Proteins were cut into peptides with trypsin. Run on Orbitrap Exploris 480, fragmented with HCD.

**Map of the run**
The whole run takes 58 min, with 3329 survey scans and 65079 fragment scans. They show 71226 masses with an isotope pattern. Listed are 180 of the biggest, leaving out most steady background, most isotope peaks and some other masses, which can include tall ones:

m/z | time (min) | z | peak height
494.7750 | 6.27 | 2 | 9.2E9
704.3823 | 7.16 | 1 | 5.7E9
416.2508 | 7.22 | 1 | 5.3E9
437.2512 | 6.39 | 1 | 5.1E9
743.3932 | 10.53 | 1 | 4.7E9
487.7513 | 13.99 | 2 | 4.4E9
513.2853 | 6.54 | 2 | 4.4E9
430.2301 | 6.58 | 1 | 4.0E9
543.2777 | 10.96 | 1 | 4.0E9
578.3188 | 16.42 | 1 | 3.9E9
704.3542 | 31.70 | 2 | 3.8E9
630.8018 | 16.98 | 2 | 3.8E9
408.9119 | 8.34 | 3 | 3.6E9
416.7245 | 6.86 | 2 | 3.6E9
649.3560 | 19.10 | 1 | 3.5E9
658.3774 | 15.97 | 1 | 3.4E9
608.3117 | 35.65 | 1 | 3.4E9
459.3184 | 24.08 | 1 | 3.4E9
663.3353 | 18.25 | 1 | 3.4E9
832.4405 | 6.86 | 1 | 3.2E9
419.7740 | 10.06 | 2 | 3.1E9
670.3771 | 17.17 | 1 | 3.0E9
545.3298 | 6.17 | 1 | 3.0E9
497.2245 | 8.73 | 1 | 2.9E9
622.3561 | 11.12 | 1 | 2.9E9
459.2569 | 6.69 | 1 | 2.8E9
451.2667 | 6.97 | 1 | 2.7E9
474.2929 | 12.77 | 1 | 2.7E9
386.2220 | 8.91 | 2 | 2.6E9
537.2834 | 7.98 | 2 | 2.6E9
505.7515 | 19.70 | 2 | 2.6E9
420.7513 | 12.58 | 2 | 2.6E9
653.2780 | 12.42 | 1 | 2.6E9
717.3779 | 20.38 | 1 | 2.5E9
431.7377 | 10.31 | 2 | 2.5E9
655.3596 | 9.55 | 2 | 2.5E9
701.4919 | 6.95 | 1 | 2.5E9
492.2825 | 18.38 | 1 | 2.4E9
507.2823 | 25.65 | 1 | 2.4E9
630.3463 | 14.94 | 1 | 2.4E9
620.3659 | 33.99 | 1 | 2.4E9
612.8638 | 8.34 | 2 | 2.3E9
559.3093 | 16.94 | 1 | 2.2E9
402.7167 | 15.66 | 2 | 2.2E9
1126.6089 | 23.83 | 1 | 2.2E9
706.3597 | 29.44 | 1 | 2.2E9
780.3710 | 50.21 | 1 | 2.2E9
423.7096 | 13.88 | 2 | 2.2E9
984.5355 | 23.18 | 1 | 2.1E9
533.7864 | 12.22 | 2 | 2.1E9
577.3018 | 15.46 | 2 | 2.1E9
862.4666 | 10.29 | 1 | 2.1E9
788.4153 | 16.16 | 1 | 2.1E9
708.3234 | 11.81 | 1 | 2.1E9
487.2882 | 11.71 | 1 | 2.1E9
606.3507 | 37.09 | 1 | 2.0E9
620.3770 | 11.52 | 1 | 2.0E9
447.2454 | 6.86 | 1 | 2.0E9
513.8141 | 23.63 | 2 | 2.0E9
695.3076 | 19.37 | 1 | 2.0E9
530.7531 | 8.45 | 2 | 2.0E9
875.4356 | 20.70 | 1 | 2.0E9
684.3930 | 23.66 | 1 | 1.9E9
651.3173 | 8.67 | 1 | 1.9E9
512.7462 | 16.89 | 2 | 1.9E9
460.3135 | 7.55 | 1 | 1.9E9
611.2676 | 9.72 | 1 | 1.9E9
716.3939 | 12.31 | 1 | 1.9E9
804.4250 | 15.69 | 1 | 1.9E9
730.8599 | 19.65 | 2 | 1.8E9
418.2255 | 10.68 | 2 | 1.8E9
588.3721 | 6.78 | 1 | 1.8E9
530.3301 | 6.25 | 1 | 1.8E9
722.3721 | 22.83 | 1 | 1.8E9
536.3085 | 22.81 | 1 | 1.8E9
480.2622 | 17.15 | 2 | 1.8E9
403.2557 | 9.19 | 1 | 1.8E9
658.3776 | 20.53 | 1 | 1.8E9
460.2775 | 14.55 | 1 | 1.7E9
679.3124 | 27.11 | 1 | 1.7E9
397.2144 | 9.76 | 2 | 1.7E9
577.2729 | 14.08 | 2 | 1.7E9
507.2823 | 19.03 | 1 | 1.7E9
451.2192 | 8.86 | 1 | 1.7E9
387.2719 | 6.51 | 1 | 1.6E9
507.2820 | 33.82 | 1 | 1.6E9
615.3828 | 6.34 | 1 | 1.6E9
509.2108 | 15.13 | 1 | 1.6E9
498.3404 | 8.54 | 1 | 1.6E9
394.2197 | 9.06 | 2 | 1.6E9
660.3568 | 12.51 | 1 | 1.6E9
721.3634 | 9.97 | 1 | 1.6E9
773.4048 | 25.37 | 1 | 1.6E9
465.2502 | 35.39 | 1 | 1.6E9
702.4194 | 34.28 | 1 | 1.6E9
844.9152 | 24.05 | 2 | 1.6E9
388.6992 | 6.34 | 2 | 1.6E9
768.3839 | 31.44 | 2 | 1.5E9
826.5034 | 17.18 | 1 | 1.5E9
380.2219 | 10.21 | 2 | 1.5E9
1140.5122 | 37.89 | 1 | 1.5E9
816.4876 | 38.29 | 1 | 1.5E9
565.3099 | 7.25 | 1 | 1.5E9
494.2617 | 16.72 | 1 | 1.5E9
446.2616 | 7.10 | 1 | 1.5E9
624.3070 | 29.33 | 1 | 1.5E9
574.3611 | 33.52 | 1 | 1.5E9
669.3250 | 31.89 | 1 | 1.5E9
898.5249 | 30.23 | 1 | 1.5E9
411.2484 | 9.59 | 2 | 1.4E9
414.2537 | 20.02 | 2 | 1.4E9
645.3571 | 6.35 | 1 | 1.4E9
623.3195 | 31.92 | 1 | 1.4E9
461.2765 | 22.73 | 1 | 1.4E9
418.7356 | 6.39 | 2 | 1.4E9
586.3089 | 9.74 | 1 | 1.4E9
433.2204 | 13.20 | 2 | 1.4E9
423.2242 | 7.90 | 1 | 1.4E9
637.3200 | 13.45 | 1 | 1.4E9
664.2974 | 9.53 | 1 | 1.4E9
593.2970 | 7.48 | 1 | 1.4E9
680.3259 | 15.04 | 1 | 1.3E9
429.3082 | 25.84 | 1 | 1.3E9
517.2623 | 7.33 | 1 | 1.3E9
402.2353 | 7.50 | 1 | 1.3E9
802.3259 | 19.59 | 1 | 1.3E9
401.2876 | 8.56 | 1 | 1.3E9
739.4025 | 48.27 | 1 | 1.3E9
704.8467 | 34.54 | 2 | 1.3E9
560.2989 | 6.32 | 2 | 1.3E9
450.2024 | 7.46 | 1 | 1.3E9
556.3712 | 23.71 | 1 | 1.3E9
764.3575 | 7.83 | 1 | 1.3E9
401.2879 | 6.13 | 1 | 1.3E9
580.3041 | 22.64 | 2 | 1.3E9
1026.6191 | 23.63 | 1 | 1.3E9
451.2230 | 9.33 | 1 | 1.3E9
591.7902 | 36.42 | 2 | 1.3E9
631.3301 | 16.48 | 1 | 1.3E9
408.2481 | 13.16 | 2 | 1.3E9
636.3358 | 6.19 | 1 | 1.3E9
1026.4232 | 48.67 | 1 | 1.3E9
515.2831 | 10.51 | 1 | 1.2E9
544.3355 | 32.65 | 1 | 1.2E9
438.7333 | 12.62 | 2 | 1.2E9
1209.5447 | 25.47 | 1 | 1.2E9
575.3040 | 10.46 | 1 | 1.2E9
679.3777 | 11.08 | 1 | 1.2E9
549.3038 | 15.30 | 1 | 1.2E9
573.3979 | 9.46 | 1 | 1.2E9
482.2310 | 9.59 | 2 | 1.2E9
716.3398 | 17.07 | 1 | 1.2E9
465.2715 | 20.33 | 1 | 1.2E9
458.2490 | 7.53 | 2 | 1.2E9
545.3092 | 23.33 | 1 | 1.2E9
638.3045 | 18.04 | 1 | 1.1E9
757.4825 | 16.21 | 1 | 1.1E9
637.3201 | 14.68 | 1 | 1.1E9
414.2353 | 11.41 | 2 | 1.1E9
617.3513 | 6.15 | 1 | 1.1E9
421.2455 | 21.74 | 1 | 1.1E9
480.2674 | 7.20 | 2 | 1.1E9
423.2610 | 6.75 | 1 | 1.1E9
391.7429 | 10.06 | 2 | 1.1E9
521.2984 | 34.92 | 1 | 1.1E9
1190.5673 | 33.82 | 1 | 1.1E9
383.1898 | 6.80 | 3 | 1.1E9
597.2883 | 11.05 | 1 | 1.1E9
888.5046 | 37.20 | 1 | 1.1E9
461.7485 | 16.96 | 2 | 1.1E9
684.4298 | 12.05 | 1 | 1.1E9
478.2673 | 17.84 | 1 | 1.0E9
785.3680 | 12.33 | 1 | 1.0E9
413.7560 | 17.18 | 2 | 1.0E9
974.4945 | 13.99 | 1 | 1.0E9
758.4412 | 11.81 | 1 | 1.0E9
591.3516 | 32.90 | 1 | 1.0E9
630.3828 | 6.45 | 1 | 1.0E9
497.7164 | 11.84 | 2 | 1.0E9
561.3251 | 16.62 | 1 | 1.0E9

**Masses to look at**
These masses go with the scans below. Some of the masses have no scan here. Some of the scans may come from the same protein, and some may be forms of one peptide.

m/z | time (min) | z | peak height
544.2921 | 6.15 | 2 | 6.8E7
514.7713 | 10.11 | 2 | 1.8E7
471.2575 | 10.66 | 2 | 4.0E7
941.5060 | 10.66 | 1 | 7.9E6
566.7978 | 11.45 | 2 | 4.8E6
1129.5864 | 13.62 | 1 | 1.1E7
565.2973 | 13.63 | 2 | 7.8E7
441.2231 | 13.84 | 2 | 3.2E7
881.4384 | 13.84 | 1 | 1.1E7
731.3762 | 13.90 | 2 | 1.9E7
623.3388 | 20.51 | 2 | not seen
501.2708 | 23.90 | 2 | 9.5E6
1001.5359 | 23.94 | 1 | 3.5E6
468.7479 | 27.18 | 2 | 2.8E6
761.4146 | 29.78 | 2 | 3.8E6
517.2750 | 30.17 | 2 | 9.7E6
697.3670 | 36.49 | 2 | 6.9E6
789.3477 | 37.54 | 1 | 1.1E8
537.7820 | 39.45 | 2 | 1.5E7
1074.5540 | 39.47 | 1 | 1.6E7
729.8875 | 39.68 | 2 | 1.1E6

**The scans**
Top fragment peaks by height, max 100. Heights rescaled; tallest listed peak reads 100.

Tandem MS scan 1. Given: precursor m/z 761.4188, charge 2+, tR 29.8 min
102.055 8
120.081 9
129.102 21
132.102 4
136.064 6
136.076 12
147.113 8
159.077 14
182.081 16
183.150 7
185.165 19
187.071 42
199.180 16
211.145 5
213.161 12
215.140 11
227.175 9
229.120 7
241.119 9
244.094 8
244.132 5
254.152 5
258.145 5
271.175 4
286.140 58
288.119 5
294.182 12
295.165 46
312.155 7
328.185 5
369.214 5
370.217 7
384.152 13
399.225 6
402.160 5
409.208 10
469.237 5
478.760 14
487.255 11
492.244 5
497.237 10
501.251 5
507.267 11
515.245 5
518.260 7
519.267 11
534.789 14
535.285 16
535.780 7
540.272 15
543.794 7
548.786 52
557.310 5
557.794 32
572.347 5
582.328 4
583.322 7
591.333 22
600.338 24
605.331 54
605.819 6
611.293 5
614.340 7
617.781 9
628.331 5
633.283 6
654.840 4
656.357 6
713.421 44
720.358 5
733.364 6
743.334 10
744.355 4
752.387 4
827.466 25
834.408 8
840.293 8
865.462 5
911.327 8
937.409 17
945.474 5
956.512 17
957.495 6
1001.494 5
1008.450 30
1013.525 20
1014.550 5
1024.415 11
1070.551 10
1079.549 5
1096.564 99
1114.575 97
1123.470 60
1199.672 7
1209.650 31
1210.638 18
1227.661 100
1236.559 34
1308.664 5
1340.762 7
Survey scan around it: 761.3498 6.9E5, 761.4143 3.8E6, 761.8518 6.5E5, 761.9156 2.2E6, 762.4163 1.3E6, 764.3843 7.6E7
Top hit: KAASELINEGTLIY
Est. probability: 0.90
From: Dissimilatory sulfite reductase D (DsrD) (SAMN02745219_00874, A0A1M6DA61, Desulfofundulus thermosubterraneus)
Annotated peaks: 1227.661 is b12, 1096.564 is b11-18, 1114.575 is b11, 605.331 is b12-18^2, 548.786 is b11-18^2, 295.165 is y2, 713.421 is b7, 187.071 is int. EG, 557.794 is b11^2, 1209.650 is b12-18, 827.466 is b8, 600.338 is b6, 1013.525 is b10, 1210.638 is b12-17, 956.512 is b9, 199.180 is int. LI-28, 182.081 is y1, 159.077 is int. AS, 478.760 is b9^2, 136.076 is imm Y, 487.255 is b5, 507.267 is b10^2, 215.140 is int. TL, 227.175 is int. LI, 102.055 is imm E, 244.094 is int. NE, 1340.762 is b13, 1199.672 is a12, 614.340 is b12^2, 605.819 is b12-17^2, 402.160 is int. NEGT, 288.119 is int. ASE, 469.237 is b5-18, 254.152 is b3-17, 582.328 is b6-18, 271.175 is b3

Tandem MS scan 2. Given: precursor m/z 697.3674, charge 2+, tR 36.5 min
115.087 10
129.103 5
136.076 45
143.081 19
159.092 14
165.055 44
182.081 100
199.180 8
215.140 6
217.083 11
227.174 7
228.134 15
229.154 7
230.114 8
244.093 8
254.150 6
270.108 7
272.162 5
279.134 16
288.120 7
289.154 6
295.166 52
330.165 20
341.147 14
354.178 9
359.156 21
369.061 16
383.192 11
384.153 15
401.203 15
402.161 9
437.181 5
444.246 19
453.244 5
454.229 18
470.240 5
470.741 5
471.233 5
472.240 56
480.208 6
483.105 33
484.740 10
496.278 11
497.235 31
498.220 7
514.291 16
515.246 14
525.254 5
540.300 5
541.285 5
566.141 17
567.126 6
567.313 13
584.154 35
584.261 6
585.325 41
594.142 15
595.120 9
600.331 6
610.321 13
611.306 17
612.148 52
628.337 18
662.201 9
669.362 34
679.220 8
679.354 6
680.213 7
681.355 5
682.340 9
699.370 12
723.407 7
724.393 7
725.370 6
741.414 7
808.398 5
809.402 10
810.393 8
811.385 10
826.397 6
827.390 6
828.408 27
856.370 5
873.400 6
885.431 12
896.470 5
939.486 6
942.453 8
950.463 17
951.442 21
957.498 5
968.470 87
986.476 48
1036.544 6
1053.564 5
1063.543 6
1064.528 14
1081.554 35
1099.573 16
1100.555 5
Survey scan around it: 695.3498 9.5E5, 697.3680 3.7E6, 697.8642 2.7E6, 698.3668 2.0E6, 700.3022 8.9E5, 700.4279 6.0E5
Compared with scan 1, the neutral mass is about 128.10 Da lighter. Recurring here: scan 1's y1 and y2. Shifted by that mass: that scan's b5 to 359.156 (b4 here), b6 to 472.240 (b5 here), b7 to 585.325 (b6 here), b8 to 699.370 (b7 here), b9 to 828.408 (b8 here).
Top hit: AASELINEGTLIY
Est. probability: 0.99
From: Dissimilatory sulfite reductase D (DsrD) (SAMN02745219_00874, A0A1M6DA61, Desulfofundulus thermosubterraneus)
Annotated peaks: 182.081 is y1, 968.470 is b10-18, 472.240 is b5, 295.166 is y2, 986.476 is b10, 136.076 is imm Y, 585.325 is b6, 1081.554 is b11-18, 828.408 is b8, 359.156 is b4, 330.165 is int. SEL, 444.246 is a5, 143.081 is b2, 454.229 is b5-18, 1099.573 is b11, 228.134 is int. IN, 401.203 is int. ASEL, 341.147 is b4-18, 567.313 is b6-18, 885.431 is b9, 699.370 is b7, 217.083 is int. SE, 811.385 is b8-17, 115.087 is a2, 809.402 is y7, 682.340 is b7-17, 402.161 is int. NEGT, 199.180 is int. LI-28, 244.093 is int. NE, 810.393 is b8-18, 230.114 is b3, 270.108 is int. ASE-18, 227.174 is int. LI, 288.120 is int. ASE, 215.140 is int. TL, 254.150 is int. GTL-18, 272.162 is int. GTL, 681.355 is b7-18

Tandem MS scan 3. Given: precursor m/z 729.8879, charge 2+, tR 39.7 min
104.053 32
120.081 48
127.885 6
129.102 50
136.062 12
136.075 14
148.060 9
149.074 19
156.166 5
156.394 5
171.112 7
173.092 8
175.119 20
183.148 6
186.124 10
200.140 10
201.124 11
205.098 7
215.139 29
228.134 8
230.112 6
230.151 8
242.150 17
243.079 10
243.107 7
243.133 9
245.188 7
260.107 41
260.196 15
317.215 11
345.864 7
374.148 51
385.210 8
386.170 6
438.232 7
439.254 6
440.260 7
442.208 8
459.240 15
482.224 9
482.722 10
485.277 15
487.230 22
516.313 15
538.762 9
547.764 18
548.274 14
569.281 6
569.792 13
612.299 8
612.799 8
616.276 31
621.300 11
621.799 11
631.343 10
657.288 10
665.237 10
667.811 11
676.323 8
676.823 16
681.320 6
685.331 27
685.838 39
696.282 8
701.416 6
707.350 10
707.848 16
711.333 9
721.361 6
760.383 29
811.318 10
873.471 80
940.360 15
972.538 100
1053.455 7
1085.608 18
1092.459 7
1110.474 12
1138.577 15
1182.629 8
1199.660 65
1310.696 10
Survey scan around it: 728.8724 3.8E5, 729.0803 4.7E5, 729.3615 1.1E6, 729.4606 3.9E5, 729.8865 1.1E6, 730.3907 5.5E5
Top hit: MQNIVLEDLIDR
Est. probability: 0.99
From: Probable nicotinate-nucleotide pyrophosphorylase [carboxylating] (SAMN02745219_01076, A0A1M6E041, Desulfofundulus thermosubterraneus)
Annotated peaks: 972.538 is y8, 873.471 is y7, 1199.660 is y10, 374.148 is b3, 260.107 is b2, 104.053 is imm M, 760.383 is y6, 487.230 is b4, 175.119 is y1, 1085.608 is y9, 516.313 is y4, 459.240 is a4, 243.079 is b2-17, 1310.696 is y11-17, 631.343 is y5, 1182.629 is y10-17, 721.361 is precursor-17^2, 569.281 is b5-17

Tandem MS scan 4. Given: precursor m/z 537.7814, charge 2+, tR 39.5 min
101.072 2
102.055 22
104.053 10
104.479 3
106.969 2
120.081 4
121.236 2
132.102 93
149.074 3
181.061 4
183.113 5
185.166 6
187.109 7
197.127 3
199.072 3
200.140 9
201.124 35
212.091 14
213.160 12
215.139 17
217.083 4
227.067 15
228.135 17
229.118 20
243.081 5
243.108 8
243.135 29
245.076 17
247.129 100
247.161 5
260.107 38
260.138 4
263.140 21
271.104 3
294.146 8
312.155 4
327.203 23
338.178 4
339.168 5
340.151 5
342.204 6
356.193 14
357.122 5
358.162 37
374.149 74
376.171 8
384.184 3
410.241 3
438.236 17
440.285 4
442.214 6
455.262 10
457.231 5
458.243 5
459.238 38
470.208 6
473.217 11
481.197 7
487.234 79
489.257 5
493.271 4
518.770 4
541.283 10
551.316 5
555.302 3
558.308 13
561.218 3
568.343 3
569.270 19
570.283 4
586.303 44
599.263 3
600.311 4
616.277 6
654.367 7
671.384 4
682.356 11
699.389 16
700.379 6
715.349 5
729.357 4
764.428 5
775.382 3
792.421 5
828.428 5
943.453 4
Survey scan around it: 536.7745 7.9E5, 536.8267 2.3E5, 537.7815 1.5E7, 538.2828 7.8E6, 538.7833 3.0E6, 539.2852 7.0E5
Against scan 3, this peptide measures about 384.21 Da lighter. Recurring here: that scan's b2, b3 and b4. Shifted by that mass: that scan's y4 to 132.102 (y1 here), y5 to 247.129 (y2 here), y6 to 376.171 (y3 here), y7 to 489.257 (y4 here).
Top hit: MQNIVLEDL
Est. probability: 0.99
From: Probable nicotinate-nucleotide pyrophosphorylase [carboxylating] (SAMN02745219_01076, A0A1M6E041, Desulfofundulus thermosubterraneus)
Annotated peaks: 247.129 is y2, 132.102 is y1, 487.234 is b4, 374.149 is b3, 586.303 is b5, 459.238 is a4, 260.107 is b2, 358.162 is y3-18, 243.135 is int. LE, 327.203 is int. NIV, 102.055 is imm E, 229.118 is y2-18, 569.270 is b5-17, 215.139 is int. LE-28, 245.076 is int. ED, 228.135 is int. NI, 699.389 is b6, 227.067 is int. ED-18, 356.193 is int. QNI, 558.308 is a5, 213.160 is int. IV, 682.356 is b6-17, 104.053 is imm M, 455.262 is int. QNIV, 200.140 is int. NI-28, 243.108 is int. QN, 376.171 is y3, 185.166 is int. IV-28, 342.204 is int. VLE, 470.208 is b4-17, 489.257 is y4, 457.231 is int. VLED, 828.428 is b7, 357.122 is b3-17, 243.081 is b2-17, 440.285 is int. NIVL, 217.083 is int. ED-28, 943.453 is b8, 101.072 is imm Q

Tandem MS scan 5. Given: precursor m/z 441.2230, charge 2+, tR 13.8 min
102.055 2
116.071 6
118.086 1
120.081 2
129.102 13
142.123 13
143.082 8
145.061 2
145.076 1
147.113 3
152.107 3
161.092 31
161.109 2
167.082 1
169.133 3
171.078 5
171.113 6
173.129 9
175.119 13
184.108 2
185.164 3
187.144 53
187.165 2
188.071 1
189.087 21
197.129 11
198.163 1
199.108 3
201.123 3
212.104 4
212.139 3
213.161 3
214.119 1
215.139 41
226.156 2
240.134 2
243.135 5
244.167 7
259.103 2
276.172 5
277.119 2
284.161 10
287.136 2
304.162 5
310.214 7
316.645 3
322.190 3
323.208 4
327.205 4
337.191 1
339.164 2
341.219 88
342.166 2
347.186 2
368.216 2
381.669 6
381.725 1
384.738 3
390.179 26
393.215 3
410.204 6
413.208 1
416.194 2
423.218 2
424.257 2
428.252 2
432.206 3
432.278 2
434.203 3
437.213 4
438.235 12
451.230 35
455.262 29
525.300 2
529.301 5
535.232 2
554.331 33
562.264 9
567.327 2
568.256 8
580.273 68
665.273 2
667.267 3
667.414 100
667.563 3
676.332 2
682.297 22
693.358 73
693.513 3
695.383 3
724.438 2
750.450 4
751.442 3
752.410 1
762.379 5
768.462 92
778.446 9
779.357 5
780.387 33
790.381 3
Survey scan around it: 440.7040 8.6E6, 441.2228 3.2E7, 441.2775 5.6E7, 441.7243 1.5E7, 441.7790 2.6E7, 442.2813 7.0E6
Top hit: TSLEFER
Est. probability: 0.99
From: Heterodisulfide reductase subunit A (SAMN02745219_00967, A0A1M6DM15, Desulfofundulus thermosubterraneus)
Annotated peaks: 693.358 is y5, 580.273 is y4, 451.230 is y3, 780.387 is y6, 161.092 is a2, 189.087 is b2, 175.119 is y1, 284.161 is b3-18, 562.264 is y4-18, 304.162 is y2, 762.379 is y6-18, 171.078 is b2-18, 434.203 is y3-17, 120.081 is imm F, 287.136 is y2-17, 676.332 is y5-17, 347.186 is y5^2, 102.055 is imm E, 413.208 is b4-18

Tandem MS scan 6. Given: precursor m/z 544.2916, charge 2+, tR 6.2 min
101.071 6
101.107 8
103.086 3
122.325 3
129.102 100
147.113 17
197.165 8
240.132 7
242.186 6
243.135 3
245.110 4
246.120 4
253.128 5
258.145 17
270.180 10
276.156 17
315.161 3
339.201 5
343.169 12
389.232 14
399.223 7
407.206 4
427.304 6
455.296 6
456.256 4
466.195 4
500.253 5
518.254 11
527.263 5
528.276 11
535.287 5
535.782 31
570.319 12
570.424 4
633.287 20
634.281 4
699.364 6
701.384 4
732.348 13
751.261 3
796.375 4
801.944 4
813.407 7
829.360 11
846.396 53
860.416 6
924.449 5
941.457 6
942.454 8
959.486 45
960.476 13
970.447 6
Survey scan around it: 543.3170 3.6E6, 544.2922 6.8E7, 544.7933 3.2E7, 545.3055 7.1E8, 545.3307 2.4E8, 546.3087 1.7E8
Top hit: KLNVDENQK
Est. probability: 0.99
From: Thioredoxin (SAMN02745218_01277, A0A1M4Y8B7, Desulfofundulus australicus)
Annotated peaks: 129.102 is y1-18, 846.396 is y7, 959.486 is y8, 535.782 is precursor-17^2, 633.287 is y5, 258.145 is y2-17, 147.113 is y1, 732.348 is y6, 570.319 is b5, 518.254 is y4, 829.360 is y7-17, 101.107 is a1, 942.454 is y8-17, 813.407 is b7, 941.457 is b8, 699.364 is b6, 101.071 is imm Q, 455.296 is b4, 427.304 is a4, 242.186 is b2, 924.449 is b8-17, 339.201 is b3-17, 500.253 is y4-18, 535.287 is precursor-18^2, 407.206 is b7^2, 796.375 is b7-17

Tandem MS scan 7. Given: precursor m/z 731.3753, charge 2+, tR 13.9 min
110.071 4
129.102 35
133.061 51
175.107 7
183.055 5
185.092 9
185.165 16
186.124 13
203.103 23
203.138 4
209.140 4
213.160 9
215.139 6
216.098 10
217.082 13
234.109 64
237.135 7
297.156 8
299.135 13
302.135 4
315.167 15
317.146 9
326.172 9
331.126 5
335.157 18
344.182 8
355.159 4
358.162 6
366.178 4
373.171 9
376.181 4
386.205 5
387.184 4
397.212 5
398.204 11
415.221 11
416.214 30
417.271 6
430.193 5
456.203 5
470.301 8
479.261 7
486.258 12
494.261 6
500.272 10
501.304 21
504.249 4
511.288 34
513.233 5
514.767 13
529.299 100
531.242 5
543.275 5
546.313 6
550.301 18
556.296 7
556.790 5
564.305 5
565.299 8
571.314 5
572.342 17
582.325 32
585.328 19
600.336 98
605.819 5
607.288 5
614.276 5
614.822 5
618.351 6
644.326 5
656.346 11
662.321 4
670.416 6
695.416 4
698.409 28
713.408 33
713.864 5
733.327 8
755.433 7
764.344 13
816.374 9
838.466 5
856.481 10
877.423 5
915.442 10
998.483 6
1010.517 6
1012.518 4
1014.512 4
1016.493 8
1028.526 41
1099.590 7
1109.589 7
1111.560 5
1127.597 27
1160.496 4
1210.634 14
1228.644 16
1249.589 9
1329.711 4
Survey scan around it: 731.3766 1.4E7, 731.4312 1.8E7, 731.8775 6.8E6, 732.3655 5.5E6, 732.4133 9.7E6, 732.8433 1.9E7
Top hit: VLKEDIGTGDVTTN
Est. probability: 0.99
From: Probable nicotinate-nucleotide pyrophosphorylase [carboxylating] (SAMN02745219_01076, A0A1M6E041, Desulfofundulus thermosubterraneus)
Annotated peaks: 234.109 is y2, 133.061 is y1, 1028.526 is b10, 416.214 is y4-18, 698.409 is b6, 1127.597 is b11, 585.328 is b5, 335.157 is y3, 185.165 is a2, 1228.644 is b12, 1210.634 is b12-18, 217.082 is y2-17, 514.767 is b10^2, 764.344 is y8, 486.258 is int. LKED, 656.346 is b13-18^2, 856.481 is b8, 216.098 is y2-18, 213.160 is b2, 317.146 is y3-18, 1249.589 is y12, 373.171 is int. KED, 470.301 is b4, 1109.589 is b11-18, 755.433 is b7, 1010.517 is b10-18, 358.162 is int. EDI, 670.416 is a6, 605.819 is b12-18^2, 838.466 is b8-18, 531.242 is y5-18, 564.305 is b11^2, 331.126 is int. GTGD, 614.822 is b12^2, 877.423 is y9, 355.159 is int. KED-18

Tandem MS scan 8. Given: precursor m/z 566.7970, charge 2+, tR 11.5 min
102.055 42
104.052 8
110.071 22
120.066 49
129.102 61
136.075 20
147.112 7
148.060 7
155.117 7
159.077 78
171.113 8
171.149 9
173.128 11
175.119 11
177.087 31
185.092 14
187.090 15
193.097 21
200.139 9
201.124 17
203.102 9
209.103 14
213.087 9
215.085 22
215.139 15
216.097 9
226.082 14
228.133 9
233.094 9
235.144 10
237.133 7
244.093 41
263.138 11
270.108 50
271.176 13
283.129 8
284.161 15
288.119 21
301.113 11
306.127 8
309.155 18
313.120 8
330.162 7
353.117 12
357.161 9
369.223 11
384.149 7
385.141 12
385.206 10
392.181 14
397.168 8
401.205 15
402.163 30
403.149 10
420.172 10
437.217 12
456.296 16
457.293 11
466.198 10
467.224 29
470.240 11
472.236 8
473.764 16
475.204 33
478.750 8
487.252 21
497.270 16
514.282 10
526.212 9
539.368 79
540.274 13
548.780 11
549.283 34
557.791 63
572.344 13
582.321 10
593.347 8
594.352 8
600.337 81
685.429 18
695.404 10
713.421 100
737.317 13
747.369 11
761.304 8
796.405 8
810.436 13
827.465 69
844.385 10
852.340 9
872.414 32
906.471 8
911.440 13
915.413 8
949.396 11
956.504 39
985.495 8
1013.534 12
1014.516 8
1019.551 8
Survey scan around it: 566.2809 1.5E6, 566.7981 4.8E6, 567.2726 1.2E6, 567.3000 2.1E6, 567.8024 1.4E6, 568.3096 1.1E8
Relative to scan 1, the neutral mass is about 389.24 Da lighter. The peaks in common include scan 1's b3, b5, b6, b7, b8, b9, b9^2 and b10.
Top hit: KAASELINEGT
Est. probability: 0.99
From: Dissimilatory sulfite reductase D (DsrD) (SAMN02745219_00874, A0A1M6DA61, Desulfofundulus thermosubterraneus)
Annotated peaks: 713.421 is b7, 600.337 is b6, 159.077 is y2-18, 827.465 is b8, 557.791 is precursor-18^2, 120.066 is y1, 102.055 is y1-18, 956.504 is b9, 177.087 is y2, 402.163 is y4-18, 288.119 is y3-18, 487.252 is b5, 685.429 is a7, 401.205 is int. ASEL, 271.176 is b3, 810.436 is b8-17, 572.344 is a6, 1013.534 is b10, 470.240 is b9-17^2, 301.113 is int. NEG, 582.321 is b6-18, 420.172 is y4, 695.404 is b7-18, 403.149 is y4-17, 200.139 is b2, 306.127 is y3, 478.750 is b9^2

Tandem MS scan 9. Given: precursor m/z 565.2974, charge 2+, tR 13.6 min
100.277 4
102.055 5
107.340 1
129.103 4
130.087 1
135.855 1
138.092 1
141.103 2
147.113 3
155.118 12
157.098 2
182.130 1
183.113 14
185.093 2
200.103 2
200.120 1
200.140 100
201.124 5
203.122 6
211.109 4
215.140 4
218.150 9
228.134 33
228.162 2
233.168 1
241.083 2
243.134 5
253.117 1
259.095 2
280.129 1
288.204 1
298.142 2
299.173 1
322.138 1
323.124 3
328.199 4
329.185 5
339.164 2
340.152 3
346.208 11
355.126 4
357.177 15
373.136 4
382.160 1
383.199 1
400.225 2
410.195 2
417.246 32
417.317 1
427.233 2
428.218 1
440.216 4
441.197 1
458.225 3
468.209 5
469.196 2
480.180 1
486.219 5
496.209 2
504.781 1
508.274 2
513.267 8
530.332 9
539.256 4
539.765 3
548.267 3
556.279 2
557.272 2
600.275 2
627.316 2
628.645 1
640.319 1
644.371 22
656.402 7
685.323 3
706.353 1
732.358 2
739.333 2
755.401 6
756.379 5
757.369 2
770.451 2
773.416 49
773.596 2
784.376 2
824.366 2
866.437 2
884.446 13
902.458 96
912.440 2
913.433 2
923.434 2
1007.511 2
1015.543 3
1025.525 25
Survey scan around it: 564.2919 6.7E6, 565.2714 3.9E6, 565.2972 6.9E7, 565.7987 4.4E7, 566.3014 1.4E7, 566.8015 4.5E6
Top hit: NLEENIAQAK
Est. probability: 0.99
From: Heterodisulfide reductase subunit A (SAMN02745219_00967, A0A1M6DM15, Desulfofundulus thermosubterraneus)
Annotated peaks: 200.140 is a2, 902.458 is y8, 773.416 is y7, 228.134 is b2, 417.246 is y4, 644.371 is y6, 357.177 is b3, 884.446 is y8-18, 346.208 is y3, 218.150 is y2, 530.332 is y5, 755.401 is y7-18, 243.134 is int. LE, 102.055 is imm E, 329.185 is a3, 468.209 is b4-18, 486.219 is b4, 201.124 is y2-17, 373.136 is int. EEN, 215.140 is int. LE-28, 211.109 is b2-17, 328.199 is y3-18, 355.126 is int. EEN-18, 129.103 is y1-18, 340.152 is b3-17, 147.113 is y1, 458.225 is a4, 1015.543 is y9, 508.274 is y9^2, 200.103 is int. AQ, 427.233 is int. NIAQ, 339.164 is b3-18, 241.083 is int. EE-18, 469.196 is b4-17, 912.440 is b8, 259.095 is int. EE, 130.087 is y1-17, 299.173 is int. NIA

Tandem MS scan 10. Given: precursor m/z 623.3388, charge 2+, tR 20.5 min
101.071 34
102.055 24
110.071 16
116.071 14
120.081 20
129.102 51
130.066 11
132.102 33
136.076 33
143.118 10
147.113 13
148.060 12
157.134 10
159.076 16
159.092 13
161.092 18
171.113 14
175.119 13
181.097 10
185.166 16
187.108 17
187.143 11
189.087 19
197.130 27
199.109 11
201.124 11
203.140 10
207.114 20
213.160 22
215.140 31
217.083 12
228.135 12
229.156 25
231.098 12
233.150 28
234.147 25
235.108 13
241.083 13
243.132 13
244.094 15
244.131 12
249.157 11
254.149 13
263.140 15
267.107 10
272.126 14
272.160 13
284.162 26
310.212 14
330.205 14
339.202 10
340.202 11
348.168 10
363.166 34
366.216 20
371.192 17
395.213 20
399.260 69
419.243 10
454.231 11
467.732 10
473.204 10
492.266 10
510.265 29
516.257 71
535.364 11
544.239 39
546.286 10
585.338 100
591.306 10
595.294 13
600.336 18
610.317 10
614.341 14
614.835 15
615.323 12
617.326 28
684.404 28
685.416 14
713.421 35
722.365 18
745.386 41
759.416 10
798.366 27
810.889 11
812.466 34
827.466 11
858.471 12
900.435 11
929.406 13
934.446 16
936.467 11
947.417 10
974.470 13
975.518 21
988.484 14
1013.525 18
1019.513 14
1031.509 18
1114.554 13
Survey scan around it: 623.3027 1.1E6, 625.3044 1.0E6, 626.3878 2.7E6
Compared with scan 8, the neutral mass is about 113.08 Da heavier. Shared peaks include that scan's b6, b7, b8 and b10. Moved by the same mass: scan 8's y1 to 233.150 (y2 here).
Top hit: KAASELINEGTL
Est. probability: 0.90
From: Dissimilatory sulfite reductase D (DsrD) (SAMN02745219_00874, A0A1M6DA61, Desulfofundulus thermosubterraneus)
Annotated peaks: 713.421 is b7, 132.102 is y1, 215.140 is y2-18, 233.150 is y2, 102.055 is imm E, 1013.525 is b10, 600.336 is b6, 614.835 is precursor-17^2, 614.341 is precursor-18^2, 272.160 is y3-18, 254.149 is b3-17, 340.202 is b4-18, 827.466 is b8, 759.416 is y7

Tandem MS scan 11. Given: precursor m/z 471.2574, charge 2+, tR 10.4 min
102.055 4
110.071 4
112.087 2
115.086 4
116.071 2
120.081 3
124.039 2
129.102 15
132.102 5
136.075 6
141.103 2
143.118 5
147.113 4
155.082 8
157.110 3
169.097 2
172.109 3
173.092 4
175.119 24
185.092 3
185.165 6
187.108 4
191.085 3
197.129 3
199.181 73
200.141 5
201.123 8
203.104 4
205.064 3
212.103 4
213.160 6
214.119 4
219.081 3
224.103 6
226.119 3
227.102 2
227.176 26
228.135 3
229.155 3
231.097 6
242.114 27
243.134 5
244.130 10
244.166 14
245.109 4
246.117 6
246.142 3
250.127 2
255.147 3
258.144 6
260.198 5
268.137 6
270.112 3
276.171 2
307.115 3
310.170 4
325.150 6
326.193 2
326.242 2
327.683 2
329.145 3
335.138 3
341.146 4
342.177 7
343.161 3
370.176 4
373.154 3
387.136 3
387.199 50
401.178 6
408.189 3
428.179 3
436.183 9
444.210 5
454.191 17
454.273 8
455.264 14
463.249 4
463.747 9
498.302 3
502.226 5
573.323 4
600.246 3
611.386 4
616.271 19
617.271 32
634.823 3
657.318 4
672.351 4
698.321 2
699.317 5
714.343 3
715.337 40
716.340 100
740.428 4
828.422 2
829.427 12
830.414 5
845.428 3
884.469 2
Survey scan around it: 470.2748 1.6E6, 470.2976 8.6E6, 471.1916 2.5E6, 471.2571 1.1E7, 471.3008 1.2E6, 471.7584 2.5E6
Top hit: LIVNDPDR
Est. probability: 0.90
From: Uncharacterized conserved protein, contains tandem ACT domains (SAMN02745219_02954, A0A1M6KRE1, Desulfofundulus thermosubterraneus)
Annotated peaks: 199.181 is a2, 387.199 is y3, 715.337 is y6, 227.176 is b2, 175.119 is y1, 616.271 is y5, 502.226 is y4, 370.176 is y3-17, 329.145 is int. VND, 157.110 is y1-18, 828.422 is y7, 112.087 is imm R-17, 326.242 is b3

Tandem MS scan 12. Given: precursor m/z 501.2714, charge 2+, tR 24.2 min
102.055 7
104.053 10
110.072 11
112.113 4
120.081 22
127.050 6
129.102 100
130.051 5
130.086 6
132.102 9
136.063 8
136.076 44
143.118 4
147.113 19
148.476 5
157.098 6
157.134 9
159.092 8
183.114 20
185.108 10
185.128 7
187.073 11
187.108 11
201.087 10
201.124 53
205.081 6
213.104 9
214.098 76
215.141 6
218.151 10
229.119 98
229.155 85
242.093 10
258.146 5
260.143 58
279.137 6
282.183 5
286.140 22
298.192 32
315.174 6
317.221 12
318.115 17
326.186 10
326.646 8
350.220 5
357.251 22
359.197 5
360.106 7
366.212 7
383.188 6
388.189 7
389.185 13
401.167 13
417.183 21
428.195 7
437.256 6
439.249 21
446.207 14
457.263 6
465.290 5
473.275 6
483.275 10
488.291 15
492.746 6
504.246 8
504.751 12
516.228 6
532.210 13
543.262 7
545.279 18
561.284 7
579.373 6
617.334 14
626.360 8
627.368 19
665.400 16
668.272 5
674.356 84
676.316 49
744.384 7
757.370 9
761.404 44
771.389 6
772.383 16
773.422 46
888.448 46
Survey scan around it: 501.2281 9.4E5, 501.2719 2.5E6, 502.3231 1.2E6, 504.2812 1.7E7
Top hit: LDVGEMKPL
Est. probability: 0.99
From: Probable nicotinate-nucleotide pyrophosphorylase [carboxylating] (SAMN02745219_01076, A0A1M6E041, Desulfofundulus thermosubterraneus)
Annotated peaks: 229.119 is b2, 229.155 is y2, 674.356 is y6, 201.124 is a2, 888.448 is y8, 773.422 is y7, 286.140 is int. VGE, 357.251 is y3, 417.183 is int. VGEM, 318.115 is int. GEM, 488.291 is y4, 446.207 is int. GEMK, 617.334 is y5, 389.185 is int. EMK, 401.167 is int. DVGE, 104.053 is imm M, 132.102 is y1, 102.055 is imm E

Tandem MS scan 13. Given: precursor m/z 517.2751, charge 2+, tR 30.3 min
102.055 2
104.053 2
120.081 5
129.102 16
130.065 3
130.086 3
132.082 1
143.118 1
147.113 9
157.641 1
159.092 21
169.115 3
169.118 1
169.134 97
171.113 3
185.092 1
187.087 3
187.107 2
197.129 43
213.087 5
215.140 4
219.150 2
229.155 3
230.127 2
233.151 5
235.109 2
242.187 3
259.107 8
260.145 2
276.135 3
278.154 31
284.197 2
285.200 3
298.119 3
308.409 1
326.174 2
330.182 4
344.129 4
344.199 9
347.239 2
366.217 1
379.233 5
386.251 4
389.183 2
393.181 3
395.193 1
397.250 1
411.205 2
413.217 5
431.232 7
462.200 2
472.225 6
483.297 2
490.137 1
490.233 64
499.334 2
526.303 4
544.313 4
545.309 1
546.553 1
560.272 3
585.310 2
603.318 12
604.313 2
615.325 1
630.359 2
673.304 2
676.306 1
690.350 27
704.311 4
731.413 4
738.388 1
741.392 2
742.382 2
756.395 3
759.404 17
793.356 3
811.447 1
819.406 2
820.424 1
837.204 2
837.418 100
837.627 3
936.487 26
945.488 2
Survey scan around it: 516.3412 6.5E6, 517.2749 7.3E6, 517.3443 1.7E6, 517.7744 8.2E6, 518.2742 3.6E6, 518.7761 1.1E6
Top hit: PVFSLPDMK
Est. probability: 0.99
From: sulfate adenylyltransferase (SAMN02745219_03055, A0A1M6L4S9, Desulfofundulus thermosubterraneus)
Annotated peaks: 837.418 is y7, 169.134 is a2, 490.233 is y4, 197.129 is b2, 278.154 is y2, 690.350 is y6, 936.487 is y8, 129.102 is y1-18, 603.318 is y5, 344.199 is b3, 147.113 is y1, 431.232 is b4, 472.225 is y4-18, 413.217 is b4-18, 213.087 is int. PD, 120.081 is imm F, 344.129 is int. PDM, 526.303 is b5-18, 544.313 is b5, 756.395 is b7, 393.181 is y3, 130.086 is y1-17, 819.406 is y7-18, 104.053 is imm M, 585.310 is y5-18, 260.145 is y2-18, 235.109 is int. FS, 326.174 is int. LPD, 185.092 is int. PD-28, 738.388 is b7-18

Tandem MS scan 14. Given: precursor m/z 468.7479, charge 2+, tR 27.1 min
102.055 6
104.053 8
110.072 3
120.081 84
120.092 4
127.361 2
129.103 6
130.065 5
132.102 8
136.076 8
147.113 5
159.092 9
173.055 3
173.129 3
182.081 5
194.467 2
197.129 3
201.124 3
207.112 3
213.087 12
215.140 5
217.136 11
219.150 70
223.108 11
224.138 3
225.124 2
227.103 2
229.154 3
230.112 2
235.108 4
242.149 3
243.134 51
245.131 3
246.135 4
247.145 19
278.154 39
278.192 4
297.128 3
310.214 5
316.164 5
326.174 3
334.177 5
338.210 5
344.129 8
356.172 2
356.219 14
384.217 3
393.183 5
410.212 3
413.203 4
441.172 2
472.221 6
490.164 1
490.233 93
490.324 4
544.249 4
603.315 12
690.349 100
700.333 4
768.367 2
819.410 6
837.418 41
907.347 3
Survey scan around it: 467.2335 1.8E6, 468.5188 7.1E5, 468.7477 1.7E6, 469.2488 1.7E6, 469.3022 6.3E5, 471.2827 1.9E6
Against scan 13, this peptide measures about 97.05 Da lighter. Recurring here: scan 13's y1, y2, y3, y4, y5, y6 and y7. Shifted by that mass: that scan's b3 to 247.145 (b2 here), b4 to 334.177 (b3 here).
Top hit: VFSLPDMK
Est. probability: 0.99
From: sulfate adenylyltransferase (SAMN02745219_03055, A0A1M6L4S9, Desulfofundulus thermosubterraneus)
Annotated peaks: 690.349 is y6, 490.233 is y4, 120.081 is imm F, 219.150 is a2, 837.418 is y7, 278.154 is y2, 247.145 is b2, 603.315 is y5, 213.087 is int. PD, 104.053 is imm M, 344.129 is int. PDM, 129.103 is y1-18, 472.221 is y4-18, 819.410 is y7-18, 393.183 is y3, 316.164 is b3-18, 147.113 is y1, 334.177 is b3, 413.203 is int. SLPD, 235.108 is int. FS, 201.124 is int. SL, 326.174 is int. LPD, 410.212 is y7-18^2, 207.112 is int. FS-28, 173.129 is int. SL-28

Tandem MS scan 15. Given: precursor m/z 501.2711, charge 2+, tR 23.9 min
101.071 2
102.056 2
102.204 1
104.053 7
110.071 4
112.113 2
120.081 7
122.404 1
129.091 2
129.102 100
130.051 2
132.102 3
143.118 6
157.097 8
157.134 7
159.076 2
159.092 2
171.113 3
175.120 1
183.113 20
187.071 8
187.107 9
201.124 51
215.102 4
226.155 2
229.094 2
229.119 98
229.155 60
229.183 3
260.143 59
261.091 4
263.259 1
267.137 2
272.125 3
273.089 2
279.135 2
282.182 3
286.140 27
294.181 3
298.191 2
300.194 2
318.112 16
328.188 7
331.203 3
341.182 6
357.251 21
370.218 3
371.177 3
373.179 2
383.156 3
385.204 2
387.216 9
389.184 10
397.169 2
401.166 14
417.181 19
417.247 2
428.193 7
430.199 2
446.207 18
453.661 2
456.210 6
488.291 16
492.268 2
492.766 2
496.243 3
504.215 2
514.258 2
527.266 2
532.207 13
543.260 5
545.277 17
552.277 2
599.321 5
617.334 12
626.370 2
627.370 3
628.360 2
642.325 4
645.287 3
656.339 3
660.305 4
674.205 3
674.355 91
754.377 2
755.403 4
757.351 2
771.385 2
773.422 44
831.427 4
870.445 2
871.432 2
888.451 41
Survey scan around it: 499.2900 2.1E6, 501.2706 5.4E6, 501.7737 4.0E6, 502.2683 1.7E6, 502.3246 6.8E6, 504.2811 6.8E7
Same precursor as scan 12 and at about the same time. Recurring here: scan 12's y1, y2, y3, y4, y5, y6, y7 and y8.
Top hit: LDVGEMKPL
Est. probability: 0.99
From: Probable nicotinate-nucleotide pyrophosphorylase [carboxylating] (SAMN02745219_01076, A0A1M6E041, Desulfofundulus thermosubterraneus)
Annotated peaks: 129.102 is int. VG-28, 229.119 is b2, 674.355 is y6, 229.155 is y2, 260.143 is int. MK, 201.124 is a2, 773.422 is y7, 888.451 is y8, 286.140 is int. VGE, 357.251 is y3, 417.181 is int. VGEM, 446.207 is int. GEMK, 488.291 is y4, 318.112 is int. GEM, 401.166 is int. DVGE, 617.334 is y5, 389.184 is int. EMK, 187.107 is int. DV-28, 387.216 is y7^2, 187.071 is int. GE, 157.097 is int. VG, 104.053 is imm M, 328.188 is b3, 599.321 is y5-18, 261.091 is int. EM, 215.102 is int. DV, 645.287 is b6, 272.125 is int. DVG, 132.102 is y1, 656.339 is y6-18, 371.177 is int. EMK-18, 496.243 is b5-18, 870.445 is b8, 514.258 is b5, 226.155 is int. KP, 300.194 is a3, 871.432 is y8-17, 102.056 is imm E, 492.766 is precursor-18^2+i, 492.268 is precursor-18^2, 159.076 is int. GE-28

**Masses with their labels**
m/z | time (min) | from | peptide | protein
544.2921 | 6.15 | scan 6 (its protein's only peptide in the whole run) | KLNVDENQK | Thioredoxin (A0A1M4Y8B7) (rests on one peptide)
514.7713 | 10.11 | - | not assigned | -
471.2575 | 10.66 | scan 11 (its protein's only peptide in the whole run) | LIVNDPDR | Uncharacterized conserved protein, contains tandem ACT domains (A0A1M6KRE1) (rests on one peptide)
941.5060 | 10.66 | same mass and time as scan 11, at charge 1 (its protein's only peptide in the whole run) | LIVNDPDR | Uncharacterized conserved protein, contains tandem ACT domains (A0A1M6KRE1) (rests on one peptide)
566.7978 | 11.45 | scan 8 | KAASELINEGT | Dissimilatory sulfite reductase D (DsrD) (A0A1M6DA61)
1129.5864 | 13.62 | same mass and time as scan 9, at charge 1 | NLEENIAQAK | Heterodisulfide reductase subunit A (A0A1M6DM15)
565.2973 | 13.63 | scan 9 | NLEENIAQAK | Heterodisulfide reductase subunit A (A0A1M6DM15)
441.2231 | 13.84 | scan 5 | TSLEFER | Heterodisulfide reductase subunit A (A0A1M6DM15)
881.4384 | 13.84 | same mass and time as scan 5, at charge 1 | TSLEFER | Heterodisulfide reductase subunit A (A0A1M6DM15)
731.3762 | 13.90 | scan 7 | VLKEDIGTGDVTTN | Probable nicotinate-nucleotide pyrophosphorylase [carboxylating] (A0A1M6E041)
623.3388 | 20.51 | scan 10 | KAASELINEGTL | Dissimilatory sulfite reductase D (DsrD) (A0A1M6DA61)
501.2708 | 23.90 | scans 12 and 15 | LDVGEMKPL | Probable nicotinate-nucleotide pyrophosphorylase [carboxylating] (A0A1M6E041)
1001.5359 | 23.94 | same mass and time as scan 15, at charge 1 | LDVGEMKPL | Probable nicotinate-nucleotide pyrophosphorylase [carboxylating] (A0A1M6E041)
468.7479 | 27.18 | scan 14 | VFSLPDMK | sulfate adenylyltransferase (A0A1M6L4S9)
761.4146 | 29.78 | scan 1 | KAASELINEGTLIY | Dissimilatory sulfite reductase D (DsrD) (A0A1M6DA61)
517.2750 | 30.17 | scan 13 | PVFSLPDMK | sulfate adenylyltransferase (A0A1M6L4S9)
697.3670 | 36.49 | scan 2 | AASELINEGTLIY | Dissimilatory sulfite reductase D (DsrD) (A0A1M6DA61)
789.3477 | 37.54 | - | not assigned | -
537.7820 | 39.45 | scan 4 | MQNIVLEDL | Probable nicotinate-nucleotide pyrophosphorylase [carboxylating] (A0A1M6E041)
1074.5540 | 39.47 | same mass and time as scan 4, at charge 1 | MQNIVLEDL | Probable nicotinate-nucleotide pyrophosphorylase [carboxylating] (A0A1M6E041)
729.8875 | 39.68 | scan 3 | MQNIVLEDLIDR | Probable nicotinate-nucleotide pyrophosphorylase [carboxylating] (A0A1M6E041)

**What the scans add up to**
- Scans 1, 2, 8 and 10: 4 peptides of Dissimilatory sulfite reductase D (DsrD) (SAMN02745219_00874, A0A1M6DA61, Desulfofundulus thermosubterraneus). These scans cover residues 43-56 of its 78 residues.
- Scans 3, 4, 7, 12 and 15: 4 peptides of Probable nicotinate-nucleotide pyrophosphorylase [carboxylating] (SAMN02745219_01076, A0A1M6E041, Desulfofundulus thermosubterraneus). These scans cover residues 1-26 and 273-281 of its 281 residues.
- Scans 5 and 9: 2 peptides of Heterodisulfide reductase subunit A (SAMN02745219_00967, A0A1M6DM15, Desulfofundulus thermosubterraneus). These scans cover residues 204-210 and 888-897 of its 991 residues.
- Scans 13 and 14: 2 peptides of sulfate adenylyltransferase (SAMN02745219_03055, A0A1M6L4S9, Desulfofundulus thermosubterraneus). These scans cover residues 411-419 of its 420 residues.